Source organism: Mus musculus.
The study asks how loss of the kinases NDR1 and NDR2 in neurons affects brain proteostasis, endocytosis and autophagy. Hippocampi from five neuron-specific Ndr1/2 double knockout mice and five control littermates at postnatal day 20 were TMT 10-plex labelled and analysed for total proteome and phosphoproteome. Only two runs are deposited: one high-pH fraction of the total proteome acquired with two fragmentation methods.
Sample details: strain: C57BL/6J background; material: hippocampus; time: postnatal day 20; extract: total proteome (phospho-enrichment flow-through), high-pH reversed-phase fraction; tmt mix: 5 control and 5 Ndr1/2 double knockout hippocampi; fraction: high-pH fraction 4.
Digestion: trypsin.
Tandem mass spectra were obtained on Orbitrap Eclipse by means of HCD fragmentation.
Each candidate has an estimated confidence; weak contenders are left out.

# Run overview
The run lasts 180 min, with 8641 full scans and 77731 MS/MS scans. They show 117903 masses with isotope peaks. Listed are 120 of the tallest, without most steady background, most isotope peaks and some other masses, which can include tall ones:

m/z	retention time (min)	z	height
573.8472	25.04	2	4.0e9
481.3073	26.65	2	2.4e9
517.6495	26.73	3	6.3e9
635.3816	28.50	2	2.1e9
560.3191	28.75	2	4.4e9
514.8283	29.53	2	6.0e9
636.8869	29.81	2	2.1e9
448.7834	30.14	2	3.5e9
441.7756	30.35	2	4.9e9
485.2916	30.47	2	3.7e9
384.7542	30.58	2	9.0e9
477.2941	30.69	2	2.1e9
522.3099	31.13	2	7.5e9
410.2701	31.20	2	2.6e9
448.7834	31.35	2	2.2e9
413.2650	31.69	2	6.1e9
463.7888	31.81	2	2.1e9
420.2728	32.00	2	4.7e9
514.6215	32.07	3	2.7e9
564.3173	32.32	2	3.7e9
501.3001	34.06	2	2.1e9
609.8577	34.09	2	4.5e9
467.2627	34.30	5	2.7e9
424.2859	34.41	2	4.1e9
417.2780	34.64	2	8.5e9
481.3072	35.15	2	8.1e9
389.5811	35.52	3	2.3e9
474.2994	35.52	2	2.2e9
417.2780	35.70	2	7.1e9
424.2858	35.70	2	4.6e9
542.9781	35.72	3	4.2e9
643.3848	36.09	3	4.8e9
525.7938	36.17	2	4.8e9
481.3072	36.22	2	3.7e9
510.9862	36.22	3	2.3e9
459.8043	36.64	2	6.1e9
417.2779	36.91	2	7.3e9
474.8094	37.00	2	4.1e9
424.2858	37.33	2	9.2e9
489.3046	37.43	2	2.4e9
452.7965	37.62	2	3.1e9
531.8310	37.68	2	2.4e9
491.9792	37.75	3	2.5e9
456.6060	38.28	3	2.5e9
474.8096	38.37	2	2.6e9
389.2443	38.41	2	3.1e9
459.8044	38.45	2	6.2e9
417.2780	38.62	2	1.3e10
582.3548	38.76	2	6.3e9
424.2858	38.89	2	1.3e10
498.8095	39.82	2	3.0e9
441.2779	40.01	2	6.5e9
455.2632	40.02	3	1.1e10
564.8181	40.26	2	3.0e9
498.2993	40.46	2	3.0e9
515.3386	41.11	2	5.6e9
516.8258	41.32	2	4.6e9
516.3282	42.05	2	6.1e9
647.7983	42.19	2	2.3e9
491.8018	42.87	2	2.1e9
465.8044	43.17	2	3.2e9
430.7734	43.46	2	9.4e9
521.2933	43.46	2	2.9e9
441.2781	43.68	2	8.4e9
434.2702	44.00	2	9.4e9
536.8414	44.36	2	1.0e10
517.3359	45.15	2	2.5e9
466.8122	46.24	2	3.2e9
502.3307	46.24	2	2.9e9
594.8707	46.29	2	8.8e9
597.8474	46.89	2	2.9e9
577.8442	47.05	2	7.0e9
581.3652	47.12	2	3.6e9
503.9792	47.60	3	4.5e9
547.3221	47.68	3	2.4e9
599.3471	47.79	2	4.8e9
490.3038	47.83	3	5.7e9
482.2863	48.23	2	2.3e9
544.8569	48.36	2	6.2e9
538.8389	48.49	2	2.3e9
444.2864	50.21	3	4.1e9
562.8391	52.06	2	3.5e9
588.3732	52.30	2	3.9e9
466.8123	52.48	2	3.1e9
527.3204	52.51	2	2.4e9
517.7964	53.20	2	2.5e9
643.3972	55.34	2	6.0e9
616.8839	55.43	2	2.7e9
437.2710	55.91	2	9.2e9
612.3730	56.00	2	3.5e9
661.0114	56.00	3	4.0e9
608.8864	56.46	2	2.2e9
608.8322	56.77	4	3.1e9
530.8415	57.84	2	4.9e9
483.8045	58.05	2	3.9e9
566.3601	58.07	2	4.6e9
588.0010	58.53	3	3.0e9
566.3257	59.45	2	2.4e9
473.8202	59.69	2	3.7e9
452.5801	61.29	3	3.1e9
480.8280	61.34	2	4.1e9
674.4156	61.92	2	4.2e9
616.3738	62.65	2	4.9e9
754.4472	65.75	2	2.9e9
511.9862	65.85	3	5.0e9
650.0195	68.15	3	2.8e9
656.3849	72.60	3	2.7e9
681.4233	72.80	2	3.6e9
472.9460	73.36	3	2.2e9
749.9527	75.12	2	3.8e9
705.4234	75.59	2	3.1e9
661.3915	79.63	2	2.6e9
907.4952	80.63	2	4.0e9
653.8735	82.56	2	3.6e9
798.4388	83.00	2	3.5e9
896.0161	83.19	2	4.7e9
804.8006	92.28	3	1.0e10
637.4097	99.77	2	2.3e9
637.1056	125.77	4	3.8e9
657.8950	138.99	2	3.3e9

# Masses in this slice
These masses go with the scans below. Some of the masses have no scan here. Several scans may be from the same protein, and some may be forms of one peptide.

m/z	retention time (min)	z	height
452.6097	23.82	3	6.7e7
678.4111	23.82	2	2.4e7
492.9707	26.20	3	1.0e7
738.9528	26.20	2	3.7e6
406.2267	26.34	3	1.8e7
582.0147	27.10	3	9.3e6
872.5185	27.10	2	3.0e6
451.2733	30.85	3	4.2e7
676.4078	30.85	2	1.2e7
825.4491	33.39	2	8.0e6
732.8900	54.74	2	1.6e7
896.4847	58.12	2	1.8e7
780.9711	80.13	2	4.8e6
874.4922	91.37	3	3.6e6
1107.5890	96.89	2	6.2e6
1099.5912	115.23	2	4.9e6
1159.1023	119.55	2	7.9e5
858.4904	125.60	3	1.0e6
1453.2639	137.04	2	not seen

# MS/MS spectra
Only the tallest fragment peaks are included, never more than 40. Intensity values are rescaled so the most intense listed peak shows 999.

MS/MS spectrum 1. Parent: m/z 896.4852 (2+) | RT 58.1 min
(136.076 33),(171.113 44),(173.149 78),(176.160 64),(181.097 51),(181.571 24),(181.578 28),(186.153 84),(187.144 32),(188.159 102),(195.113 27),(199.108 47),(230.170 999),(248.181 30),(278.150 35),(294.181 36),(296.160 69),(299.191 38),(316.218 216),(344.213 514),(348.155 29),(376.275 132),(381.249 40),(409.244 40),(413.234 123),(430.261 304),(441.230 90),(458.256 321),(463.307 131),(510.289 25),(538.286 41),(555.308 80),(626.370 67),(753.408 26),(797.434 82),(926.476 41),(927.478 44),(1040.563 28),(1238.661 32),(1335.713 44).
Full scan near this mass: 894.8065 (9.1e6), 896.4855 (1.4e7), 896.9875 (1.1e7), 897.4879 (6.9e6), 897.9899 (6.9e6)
Putative peptide: no reliable match

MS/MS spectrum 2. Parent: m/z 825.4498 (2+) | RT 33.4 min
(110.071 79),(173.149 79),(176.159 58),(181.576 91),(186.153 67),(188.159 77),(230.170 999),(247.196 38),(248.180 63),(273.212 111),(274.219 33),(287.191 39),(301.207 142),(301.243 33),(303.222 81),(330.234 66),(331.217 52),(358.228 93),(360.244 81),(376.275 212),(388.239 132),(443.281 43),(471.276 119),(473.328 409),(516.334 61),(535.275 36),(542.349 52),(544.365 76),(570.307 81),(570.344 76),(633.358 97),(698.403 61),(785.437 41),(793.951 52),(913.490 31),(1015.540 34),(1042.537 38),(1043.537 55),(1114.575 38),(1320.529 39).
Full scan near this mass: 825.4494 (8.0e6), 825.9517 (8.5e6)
Putative peptide: (+229.16)-ASM(+15.99)VQSQEAPK(+229.16)
Probability correct: 99%
Close rivals: none in contention
Protein: Ribosome-binding protein 1 (Rrbp1, Q99PL5)
Identified fragments:
* 230.170 = whole tag
* 273.212 = a1
* 301.207 = b1
* 360.244 = a2
* 376.275 = y1
* 388.239 = b2
* 471.276 = b3-CH4SO
* 473.328 = y2
* 535.275 = b3
* 544.365 = y3
* 570.344 = b4-CH4SO
* 698.403 = b5-CH4SO
* 785.437 = b6-CH4SO
* 913.490 = b7-CH4SO
* 1042.537 = b8-CH4SO

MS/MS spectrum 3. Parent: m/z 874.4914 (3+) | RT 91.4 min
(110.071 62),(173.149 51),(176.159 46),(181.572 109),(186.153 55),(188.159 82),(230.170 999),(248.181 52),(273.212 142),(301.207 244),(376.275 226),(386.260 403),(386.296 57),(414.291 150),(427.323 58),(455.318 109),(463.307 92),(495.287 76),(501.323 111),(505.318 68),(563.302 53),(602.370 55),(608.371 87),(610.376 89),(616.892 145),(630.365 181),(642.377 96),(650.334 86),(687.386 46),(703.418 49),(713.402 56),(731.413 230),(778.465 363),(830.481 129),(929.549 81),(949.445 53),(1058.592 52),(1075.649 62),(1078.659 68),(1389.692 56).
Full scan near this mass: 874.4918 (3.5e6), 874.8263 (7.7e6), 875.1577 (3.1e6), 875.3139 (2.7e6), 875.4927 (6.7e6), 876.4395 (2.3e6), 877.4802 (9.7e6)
Putative peptide: (+229.16)-ALSETVVEESDPK(+229.16)PAFSK(+229.16)
Probability correct: 99%
Close rivals: none in contention
Protein: Volume-regulated anion channel subunit LRRC8A (Lrrc8a, Q80WG5)
Identified fragments:
* 230.170 = whole tag
* 273.212 = a1
* 301.207 = b1
* 376.275 = y1
* 386.296 = a2
* 414.291 = b2
* 427.323 = int PK(+229.16)-CO
* 455.318 = int PK(+229.16)
* 463.307 = y2
* 501.323 = b3
* 602.370 = a4
* 610.376 = y3
* 616.892 = y7++
* 630.365 = b4
* 703.418 = a5
* 713.402 = b5-H2O
* 731.413 = b5
* 778.465 = y5
* 830.481 = b6
* 929.549 = b7
* 1058.592 = b8
* 1389.692 = b11

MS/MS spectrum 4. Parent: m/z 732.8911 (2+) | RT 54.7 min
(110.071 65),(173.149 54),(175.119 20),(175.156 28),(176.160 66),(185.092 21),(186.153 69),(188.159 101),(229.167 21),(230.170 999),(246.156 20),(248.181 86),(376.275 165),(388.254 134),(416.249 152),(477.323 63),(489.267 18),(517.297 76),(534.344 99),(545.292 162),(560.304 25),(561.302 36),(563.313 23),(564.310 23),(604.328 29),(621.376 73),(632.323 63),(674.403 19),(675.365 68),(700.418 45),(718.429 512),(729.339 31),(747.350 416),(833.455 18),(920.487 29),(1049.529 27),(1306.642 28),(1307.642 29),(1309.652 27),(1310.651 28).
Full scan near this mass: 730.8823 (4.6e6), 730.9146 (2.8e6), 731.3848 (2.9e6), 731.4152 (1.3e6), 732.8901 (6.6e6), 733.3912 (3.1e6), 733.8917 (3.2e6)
Putative peptide: (+229.16)-WESDPSGTK(+229.16)
Probability correct: 99%
Close rivals: none in contention
Protein: Amyloid-beta precursor protein (App, P12023)
Identified fragments:
* 185.092 = int PS
* 230.170 = whole tag
* 376.275 = y1
* 388.254 = a1
* 416.249 = b1
* 477.323 = y2
* 517.297 = a2
* 534.344 = y3
* 545.292 = b2
* 604.328 = a3
* 621.376 = y4
* 632.323 = b3
* 700.418 = y5-H2O
* 718.429 = y5
* 729.339 = b4-H2O
* 747.350 = b4
* 833.455 = y6
* 920.487 = y7
* 1049.529 = y8

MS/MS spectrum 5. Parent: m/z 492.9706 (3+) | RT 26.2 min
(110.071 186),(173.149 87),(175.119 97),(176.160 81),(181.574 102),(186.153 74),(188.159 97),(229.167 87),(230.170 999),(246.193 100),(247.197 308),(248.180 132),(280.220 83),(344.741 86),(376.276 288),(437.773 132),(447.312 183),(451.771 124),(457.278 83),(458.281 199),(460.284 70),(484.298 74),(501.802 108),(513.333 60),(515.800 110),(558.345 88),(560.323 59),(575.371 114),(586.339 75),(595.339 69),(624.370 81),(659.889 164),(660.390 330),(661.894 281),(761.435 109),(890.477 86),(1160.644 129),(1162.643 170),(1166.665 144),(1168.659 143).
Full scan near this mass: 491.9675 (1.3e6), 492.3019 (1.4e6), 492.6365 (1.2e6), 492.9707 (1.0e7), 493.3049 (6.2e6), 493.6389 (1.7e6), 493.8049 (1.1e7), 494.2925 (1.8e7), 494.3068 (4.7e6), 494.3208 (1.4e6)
Putative peptide: (+229.16)-K(+229.16)EGEQAK(+229.16)
Probability correct: 99%
Close rivals: none in contention
Protein: Volume-regulated anion channel subunit LRRC8A (Lrrc8a, Q80WG5) (or a close relative)
Identified fragments:
* 230.170 = whole tag
* 376.276 = y1
* 447.312 = y2
* 451.771 = b4++
* 515.800 = b5++
* 558.345 = y3-NH3
* 575.371 = y3
* 761.435 = y5
* 890.477 = y6

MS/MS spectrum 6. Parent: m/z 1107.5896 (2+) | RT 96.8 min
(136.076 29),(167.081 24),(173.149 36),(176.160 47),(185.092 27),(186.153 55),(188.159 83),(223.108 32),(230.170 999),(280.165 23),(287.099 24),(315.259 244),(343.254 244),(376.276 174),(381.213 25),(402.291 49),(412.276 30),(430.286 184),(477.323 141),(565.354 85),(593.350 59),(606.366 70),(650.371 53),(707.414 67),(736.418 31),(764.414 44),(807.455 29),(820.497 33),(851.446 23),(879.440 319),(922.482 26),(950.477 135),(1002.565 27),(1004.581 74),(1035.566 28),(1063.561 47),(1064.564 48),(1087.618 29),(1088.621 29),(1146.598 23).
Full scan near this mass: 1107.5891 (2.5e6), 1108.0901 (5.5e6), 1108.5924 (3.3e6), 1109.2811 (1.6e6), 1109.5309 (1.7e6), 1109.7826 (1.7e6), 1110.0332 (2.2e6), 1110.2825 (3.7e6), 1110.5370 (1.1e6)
Putative peptide: (+229.16)-ISYGNDALM(+15.99)PSLTETK(+229.16)
Probability correct: 99%
Close rivals: none in contention
Protein: Amyloid-beta precursor protein (App, P12023)
Identified fragments:
* 136.076 = imm(Y)
* 167.081 = int PS-H2O
* 185.092 = int PS
* 230.170 = whole tag
* 287.099 = int GND
* 315.259 = a1
* 343.254 = b1
* 376.276 = y1
* 402.291 = a2
* 412.276 = b2-H2O
* 430.286 = b2
* 477.323 = y2
* 565.354 = a3
* 593.350 = b3
* 606.366 = y3
* 650.371 = b4
* 707.414 = y4
* 736.418 = a5
* 764.414 = b5
* 820.497 = y5
* 851.446 = a6
* 879.440 = b6
* 922.482 = a7
* 950.477 = b7
* 1004.581 = y7
* 1035.566 = a8
* 1063.561 = b8
* 1064.564 = b8 isotope
* 1087.618 = y8-CH4SO
* 1088.621 = y8-CH4SO isotope
* 1146.598 = b9-CH4SO

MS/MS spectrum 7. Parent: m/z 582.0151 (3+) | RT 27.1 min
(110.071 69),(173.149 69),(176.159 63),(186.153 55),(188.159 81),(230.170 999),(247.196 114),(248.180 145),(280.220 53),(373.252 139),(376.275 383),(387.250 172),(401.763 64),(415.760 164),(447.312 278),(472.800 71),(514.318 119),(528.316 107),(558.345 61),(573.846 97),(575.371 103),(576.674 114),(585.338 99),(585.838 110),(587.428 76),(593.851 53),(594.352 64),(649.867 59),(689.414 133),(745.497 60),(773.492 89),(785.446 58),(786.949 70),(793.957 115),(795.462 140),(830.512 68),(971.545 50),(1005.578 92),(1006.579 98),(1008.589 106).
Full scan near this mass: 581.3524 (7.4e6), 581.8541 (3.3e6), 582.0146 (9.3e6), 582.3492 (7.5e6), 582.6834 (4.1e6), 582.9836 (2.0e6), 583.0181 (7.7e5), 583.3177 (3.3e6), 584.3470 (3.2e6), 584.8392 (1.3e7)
Putative peptide: (+229.16)-K(+229.16)GEGPQNQAK(+229.16)
Probability correct: 99%
Close rivals: none in contention
Protein: Ribosome-binding protein 1 (Rrbp1, Q99PL5)
Identified fragments:
* 230.170 = whole tag
* 376.275 = y1
* 387.250 = b3++
* 415.760 = b4++
* 447.312 = y2
* 528.316 = b6++
* 558.345 = y3-NH3
* 575.371 = y3
* 585.338 = b7++
* 585.838 = b7++ isotope
* 587.428 = b1
* 689.414 = y4
* 745.497 = a3
* 773.492 = b3
* 830.512 = b4
* 971.545 = y7

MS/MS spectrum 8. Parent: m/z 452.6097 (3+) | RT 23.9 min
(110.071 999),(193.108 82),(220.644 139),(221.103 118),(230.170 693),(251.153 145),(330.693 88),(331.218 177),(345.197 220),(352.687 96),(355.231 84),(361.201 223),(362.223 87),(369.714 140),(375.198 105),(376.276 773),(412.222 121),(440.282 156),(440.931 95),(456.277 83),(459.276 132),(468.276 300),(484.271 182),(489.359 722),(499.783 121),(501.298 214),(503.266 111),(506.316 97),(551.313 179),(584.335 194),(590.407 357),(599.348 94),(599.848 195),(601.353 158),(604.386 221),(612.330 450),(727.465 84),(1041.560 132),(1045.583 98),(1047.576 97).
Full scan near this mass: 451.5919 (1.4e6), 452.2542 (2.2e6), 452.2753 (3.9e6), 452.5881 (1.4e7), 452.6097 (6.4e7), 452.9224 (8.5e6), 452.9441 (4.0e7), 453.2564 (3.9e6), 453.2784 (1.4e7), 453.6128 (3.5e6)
Putative peptide: (+229.16)-DRQHTLK(+229.16)
Probability correct: 99%
Close rivals: none in contention
Protein: Amyloid-beta precursor protein (App, P12023)
Identified fragments:
* 110.071 = imm(H)
* 230.170 = whole tag
* 251.153 = b2++
* 345.197 = b1
* 355.231 = y4-H2O++
* 375.198 = b4-NH3++
* 376.276 = y1
* 484.271 = b2-NH3
* 489.359 = y2
* 501.298 = b2
* 506.316 = y6++
* 590.407 = y3
* 612.330 = b3-NH3
* 727.465 = y4

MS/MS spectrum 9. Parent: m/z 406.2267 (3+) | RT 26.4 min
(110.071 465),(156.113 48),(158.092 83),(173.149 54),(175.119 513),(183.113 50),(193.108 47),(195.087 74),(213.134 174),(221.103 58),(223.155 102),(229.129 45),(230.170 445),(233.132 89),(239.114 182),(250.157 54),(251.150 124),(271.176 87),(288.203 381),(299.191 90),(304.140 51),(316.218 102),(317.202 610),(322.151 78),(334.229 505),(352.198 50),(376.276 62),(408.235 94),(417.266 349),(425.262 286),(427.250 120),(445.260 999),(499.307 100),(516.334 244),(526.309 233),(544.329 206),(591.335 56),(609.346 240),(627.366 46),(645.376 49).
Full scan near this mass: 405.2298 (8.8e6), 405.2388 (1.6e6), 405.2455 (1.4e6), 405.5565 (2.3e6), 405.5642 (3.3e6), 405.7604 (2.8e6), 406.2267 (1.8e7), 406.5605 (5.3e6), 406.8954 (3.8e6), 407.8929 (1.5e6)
Putative peptide: (+229.16)-SQVM(+15.99)THLR
Probability correct: 99%
Close rivals: none in contention
Protein: Amyloid-beta precursor protein (App, P12023)
Identified fragments:
* 110.071 = imm(H)
* 158.092 = y1-NH3
* 175.119 = y1
* 213.134 = y3++
* 221.103 = int TH-H2O
* 223.155 = int HL-CO
* 230.170 = whole tag
* 239.114 = int TH
* 251.150 = int HL
* 271.176 = y2-NH3
* 288.203 = y2
* 317.202 = b1
* 352.198 = int THL
* 408.235 = y3-NH3
* 417.266 = a2
* 425.262 = y3
* 427.250 = b2-H2O
* 445.260 = b2
* 516.334 = a3
* 526.309 = y4
* 544.329 = b3
* 609.346 = y5-CH4SO
* 627.366 = b4-CH4SO

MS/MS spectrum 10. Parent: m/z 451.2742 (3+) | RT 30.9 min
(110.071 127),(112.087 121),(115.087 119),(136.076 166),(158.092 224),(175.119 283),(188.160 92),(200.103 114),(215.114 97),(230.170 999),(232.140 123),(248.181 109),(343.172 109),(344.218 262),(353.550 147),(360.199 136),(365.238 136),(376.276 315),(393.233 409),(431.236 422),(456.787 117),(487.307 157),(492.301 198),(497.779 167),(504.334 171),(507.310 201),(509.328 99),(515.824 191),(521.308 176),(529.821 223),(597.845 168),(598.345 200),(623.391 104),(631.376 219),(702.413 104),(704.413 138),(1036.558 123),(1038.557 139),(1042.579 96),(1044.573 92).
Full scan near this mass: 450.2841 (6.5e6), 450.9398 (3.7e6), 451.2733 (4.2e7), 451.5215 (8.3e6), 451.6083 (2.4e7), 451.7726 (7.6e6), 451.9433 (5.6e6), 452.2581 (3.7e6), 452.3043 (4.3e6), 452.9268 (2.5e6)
Putative peptide: (+229.16)-YVRAEQK(+229.16)
Probability correct: 98%
Close rivals: none in contention
Protein: Amyloid-beta precursor protein (App, P12023)
Identified fragments:
* 112.087 = imm(R-NH3)
* 136.076 = imm(Y)
* 230.170 = whole tag
* 365.238 = a1
* 376.276 = y1
* 393.233 = b1
* 487.307 = y2-NH3
* 492.301 = b2
* 504.334 = y2
* 631.376 = b3-NH3
* 702.413 = b4-NH3
* 704.413 = y4

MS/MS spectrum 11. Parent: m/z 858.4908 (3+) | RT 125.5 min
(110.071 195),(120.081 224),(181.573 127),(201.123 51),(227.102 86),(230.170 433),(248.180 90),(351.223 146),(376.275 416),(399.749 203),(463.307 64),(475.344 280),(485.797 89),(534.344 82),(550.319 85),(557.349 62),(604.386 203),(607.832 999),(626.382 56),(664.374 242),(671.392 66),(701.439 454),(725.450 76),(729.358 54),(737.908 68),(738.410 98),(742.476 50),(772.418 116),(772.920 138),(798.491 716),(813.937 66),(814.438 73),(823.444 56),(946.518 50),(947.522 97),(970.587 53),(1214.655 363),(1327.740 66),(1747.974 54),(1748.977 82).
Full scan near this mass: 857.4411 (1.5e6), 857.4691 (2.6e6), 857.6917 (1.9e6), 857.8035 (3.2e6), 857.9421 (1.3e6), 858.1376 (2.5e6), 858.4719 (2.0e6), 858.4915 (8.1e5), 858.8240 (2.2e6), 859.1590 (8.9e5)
Putative peptide: (+229.16)-RSGLVVEEDLFSTLPPEVK(+229.16)
Probability correct: 99%
Close rivals: none in contention
Protein: Volume-regulated anion channel subunit LRRC8A (Lrrc8a, Q80WG5)
Identified fragments:
* 120.081 = imm(F)
* 227.102 = int PE
* 230.170 = whole tag
* 351.223 = y4++
* 376.275 = y1
* 399.749 = y5++
* 475.344 = y2
* 485.797 = b7++
* 550.319 = b8++
* 604.386 = y3
* 607.832 = b9++
* 626.382 = b4-NH3
* 664.374 = b10++
* 701.439 = y4
* 725.450 = b5-NH3
* 737.908 = b11++
* 738.410 = b11++ isotope
* 742.476 = b5
* 772.418 = b12-H2O++
* 772.920 = b12-H2O++ isotope
* 798.491 = y5
* 970.587 = b7
* 1214.655 = b9
* 1327.740 = b10
Looks chimeric with: (+229.16)-LVDNFQHEENLLQQVASK(+229.16) [z=3] - y2 463.307, y3 534.344, b3 557.349, b4 671.392, b6 946.518

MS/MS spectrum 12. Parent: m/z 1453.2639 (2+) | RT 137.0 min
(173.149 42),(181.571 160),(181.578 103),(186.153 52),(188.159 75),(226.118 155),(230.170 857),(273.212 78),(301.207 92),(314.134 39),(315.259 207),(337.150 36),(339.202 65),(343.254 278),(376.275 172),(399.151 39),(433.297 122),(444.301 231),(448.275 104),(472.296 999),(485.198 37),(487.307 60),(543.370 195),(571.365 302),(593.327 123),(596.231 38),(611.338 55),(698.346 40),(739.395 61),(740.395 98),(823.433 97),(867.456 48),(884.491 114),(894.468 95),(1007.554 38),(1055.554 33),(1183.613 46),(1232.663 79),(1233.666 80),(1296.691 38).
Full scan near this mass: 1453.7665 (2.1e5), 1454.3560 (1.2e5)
Putative peptide: (+229.16)-LEVPTDGNAGLLAEPQIAM(+15.99)FC(+57.02)GK(+229.16)
Probability correct: 98%
Close rivals: none in contention
Protein: Amyloid-beta precursor protein (App, P12023)
Identified fragments:
* 226.118 = int PQ
* 230.170 = whole tag
* 314.134 = int PTD
* 315.259 = a1
* 339.202 = int PQI
* 343.254 = b1
* 376.275 = y1
* 433.297 = y2
* 444.301 = a2
* 472.296 = b2
* 485.198 = int PTDGN
* 543.370 = a3
* 571.365 = b3
* 593.327 = y3
* 740.395 = y4
* 823.433 = y5-CH4SO
* 884.491 = b6
* 894.468 = y6-CH4SO
* 1007.554 = y7-CH4SO
* 1055.554 = b8
* 1183.613 = b10
* 1232.663 = y9-CH4SO
* 1233.666 = y9-CH4SO isotope
* 1296.691 = b11

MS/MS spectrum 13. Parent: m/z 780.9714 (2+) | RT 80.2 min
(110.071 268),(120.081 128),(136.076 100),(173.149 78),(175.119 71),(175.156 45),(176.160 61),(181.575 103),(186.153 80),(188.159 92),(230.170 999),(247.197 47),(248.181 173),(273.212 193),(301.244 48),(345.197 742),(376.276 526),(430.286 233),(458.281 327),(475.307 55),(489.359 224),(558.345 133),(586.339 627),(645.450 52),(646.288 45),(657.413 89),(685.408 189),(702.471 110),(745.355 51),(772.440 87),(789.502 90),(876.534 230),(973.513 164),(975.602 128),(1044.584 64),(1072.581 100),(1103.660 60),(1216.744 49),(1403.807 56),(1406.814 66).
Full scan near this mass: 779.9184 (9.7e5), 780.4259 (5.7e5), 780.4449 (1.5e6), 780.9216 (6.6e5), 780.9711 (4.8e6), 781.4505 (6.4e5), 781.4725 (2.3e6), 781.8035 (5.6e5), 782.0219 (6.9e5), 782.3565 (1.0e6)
Putative peptide: (+229.16)-DIQVSSGGVLK(+229.16)
Probability correct: 99%
Close rivals: none in contention
Protein: Ectonucleoside triphosphate diphosphohydrolase 1 (Entpd1, P55772)
Identified fragments:
* 230.170 = whole tag
* 345.197 = b1
* 376.276 = y1
* 430.286 = a2
* 458.281 = b2
* 489.359 = y2
* 558.345 = a3
* 586.339 = b3
* 645.450 = y4
* 657.413 = a4
* 685.408 = b4
* 702.471 = y5
* 772.440 = b5
* 789.502 = y6
* 876.534 = y7
* 973.513 = b8
* 975.602 = y8
* 1044.584 = a9
* 1072.581 = b9
* 1103.660 = y9
* 1216.744 = y10

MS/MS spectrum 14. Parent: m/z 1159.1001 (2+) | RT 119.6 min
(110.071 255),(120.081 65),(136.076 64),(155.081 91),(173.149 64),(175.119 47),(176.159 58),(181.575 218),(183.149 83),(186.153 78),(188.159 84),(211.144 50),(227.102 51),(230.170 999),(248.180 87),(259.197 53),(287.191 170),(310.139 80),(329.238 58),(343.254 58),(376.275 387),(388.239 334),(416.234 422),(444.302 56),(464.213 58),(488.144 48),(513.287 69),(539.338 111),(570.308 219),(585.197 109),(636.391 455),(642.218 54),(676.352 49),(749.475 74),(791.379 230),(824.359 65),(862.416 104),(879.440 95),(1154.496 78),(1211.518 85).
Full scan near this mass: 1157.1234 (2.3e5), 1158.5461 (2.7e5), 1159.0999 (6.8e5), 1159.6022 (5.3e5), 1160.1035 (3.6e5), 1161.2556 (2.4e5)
Putative peptide: (+229.16)-GEPGPPDC(+57.02)DGPLFLPYK(+229.16)
Probability correct: 99%
Close rivals: none in contention
Protein: Ribosome-binding protein 1 (Rrbp1, Q99PL5)
Identified fragments:
* 120.081 = imm(F)
* 136.076 = imm(Y)
* 155.081 = int PG
* 183.149 = int PL-CO
* 211.144 = int PL
* 227.102 = int EP
* 230.170 = whole tag
* 259.197 = a1
* 287.191 = b1
* 310.139 = int PPD
* 376.275 = y1
* 388.239 = a2
* 416.234 = b2
* 464.213 = int PGPPD
* 488.144 = int PDC(+57.02)D
* 513.287 = b3
* 539.338 = y2
* 570.308 = b4
* 585.197 = int PPDC(+57.02)D
* 636.391 = y3
* 642.218 = int PPDC(+57.02)DG
* 749.475 = y4
* 879.440 = b7
* 1154.496 = b9
* 1211.518 = b10

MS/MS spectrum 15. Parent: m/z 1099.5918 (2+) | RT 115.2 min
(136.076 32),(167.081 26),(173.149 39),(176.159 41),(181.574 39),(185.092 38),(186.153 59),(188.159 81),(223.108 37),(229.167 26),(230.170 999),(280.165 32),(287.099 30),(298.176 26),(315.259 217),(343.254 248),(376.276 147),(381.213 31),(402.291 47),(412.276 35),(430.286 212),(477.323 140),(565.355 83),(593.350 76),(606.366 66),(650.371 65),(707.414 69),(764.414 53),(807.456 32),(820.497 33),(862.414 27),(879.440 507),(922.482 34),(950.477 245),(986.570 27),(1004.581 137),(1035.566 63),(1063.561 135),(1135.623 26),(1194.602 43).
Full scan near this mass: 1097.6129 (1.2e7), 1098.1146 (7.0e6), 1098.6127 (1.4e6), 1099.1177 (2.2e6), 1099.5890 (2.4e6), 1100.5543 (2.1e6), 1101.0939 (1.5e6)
Compared with scan 6, this peptide measures about 16.00 Da lighter. Shared peaks include that scan's b7, b8, y1, y2, y3, y4, y5 and y7.
Putative peptide: (+229.16)-ISYGNDALMPSLTETK(+229.16)
Probability correct: 99%
Close rivals: none in contention
Protein: Amyloid-beta precursor protein (App, P12023)
Identified fragments:
* 136.076 = imm(Y)
* 167.081 = int PS-H2O
* 185.092 = int PS
* 230.170 = whole tag
* 280.165 = int PSL-H2O
* 287.099 = int GND
* 298.176 = int PSL
* 315.259 = a1
* 343.254 = b1
* 376.276 = y1
* 402.291 = a2
* 412.276 = b2-H2O
* 430.286 = b2
* 477.323 = y2
* 565.355 = a3
* 593.350 = b3
* 606.366 = y3
* 650.371 = b4
* 707.414 = y4
* 764.414 = b5
* 820.497 = y5
* 862.414 = b6-NH3
* 879.440 = b6
* 922.482 = a7
* 950.477 = b7
* 986.570 = y7-H2O
* 1004.581 = y7
* 1035.566 = a8
* 1063.561 = b8
* 1135.623 = y8
* 1194.602 = b9

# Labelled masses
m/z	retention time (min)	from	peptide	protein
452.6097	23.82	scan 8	(+229.16)-DRQHTLK(+229.16)	App
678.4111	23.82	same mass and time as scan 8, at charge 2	(+229.16)-DRQHTLK(+229.16)	App
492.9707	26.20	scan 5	(+229.16)-K(+229.16)EGEQAK(+229.16)	Lrrc8a (or a close relative)
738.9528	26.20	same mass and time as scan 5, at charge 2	(+229.16)-K(+229.16)EGEQAK(+229.16)	Lrrc8a (or a close relative)
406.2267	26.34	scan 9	(+229.16)-SQVM(+15.99)THLR	App
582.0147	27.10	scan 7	(+229.16)-K(+229.16)GEGPQNQAK(+229.16)	Rrbp1
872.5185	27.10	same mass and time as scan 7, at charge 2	(+229.16)-K(+229.16)GEGPQNQAK(+229.16)	Rrbp1
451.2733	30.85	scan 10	(+229.16)-YVRAEQK(+229.16)	App
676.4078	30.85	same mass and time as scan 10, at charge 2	(+229.16)-YVRAEQK(+229.16)	App
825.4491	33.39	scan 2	(+229.16)-ASM(+15.99)VQSQEAPK(+229.16)	Rrbp1
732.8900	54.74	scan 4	(+229.16)-WESDPSGTK(+229.16)	App
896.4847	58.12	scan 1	unknown	-
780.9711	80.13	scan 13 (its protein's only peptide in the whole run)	(+229.16)-DIQVSSGGVLK(+229.16)	Entpd1 (rests on one peptide)
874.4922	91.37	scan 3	(+229.16)-ALSETVVEESDPK(+229.16)PAFSK(+229.16)	Lrrc8a
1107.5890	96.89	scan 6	(+229.16)-ISYGNDALM(+15.99)PSLTETK(+229.16)	App
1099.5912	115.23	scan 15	(+229.16)-ISYGNDALMPSLTETK(+229.16)	App
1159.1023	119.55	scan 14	(+229.16)-GEPGPPDC(+57.02)DGPLFLPYK(+229.16)	Rrbp1
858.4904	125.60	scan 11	(+229.16)-RSGLVVEEDLFSTLPPEVK(+229.16)	Lrrc8a
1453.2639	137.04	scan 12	(+229.16)-LEVPTDGNAGLLAEPQIAM(+15.99)FC(+57.02)GK(+229.16)	App

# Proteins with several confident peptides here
- Scans 2, 7 and 14: 3 peptides of Ribosome-binding protein 1 (Rrbp1, Q99PL5). These scans cover residues 662-671, 813-823 and 838-854 of its 1605 residues.
- Scans 3, 5 and 11: 3 peptides of Volume-regulated anion channel subunit LRRC8A (Lrrc8a, Q80WG5). These scans cover residues 172-189, 235-241 and 781-799 of its 810 residues. 1 of the peptides could also come from a close relative.
- Scans 4, 6, 8, 9, 10, 12 and 15: 6 peptides of Amyloid-beta precursor protein (App, P12023). These scans cover residues 18-40, 52-60, 497-510, 528-535 and 586-601 of its 770 residues.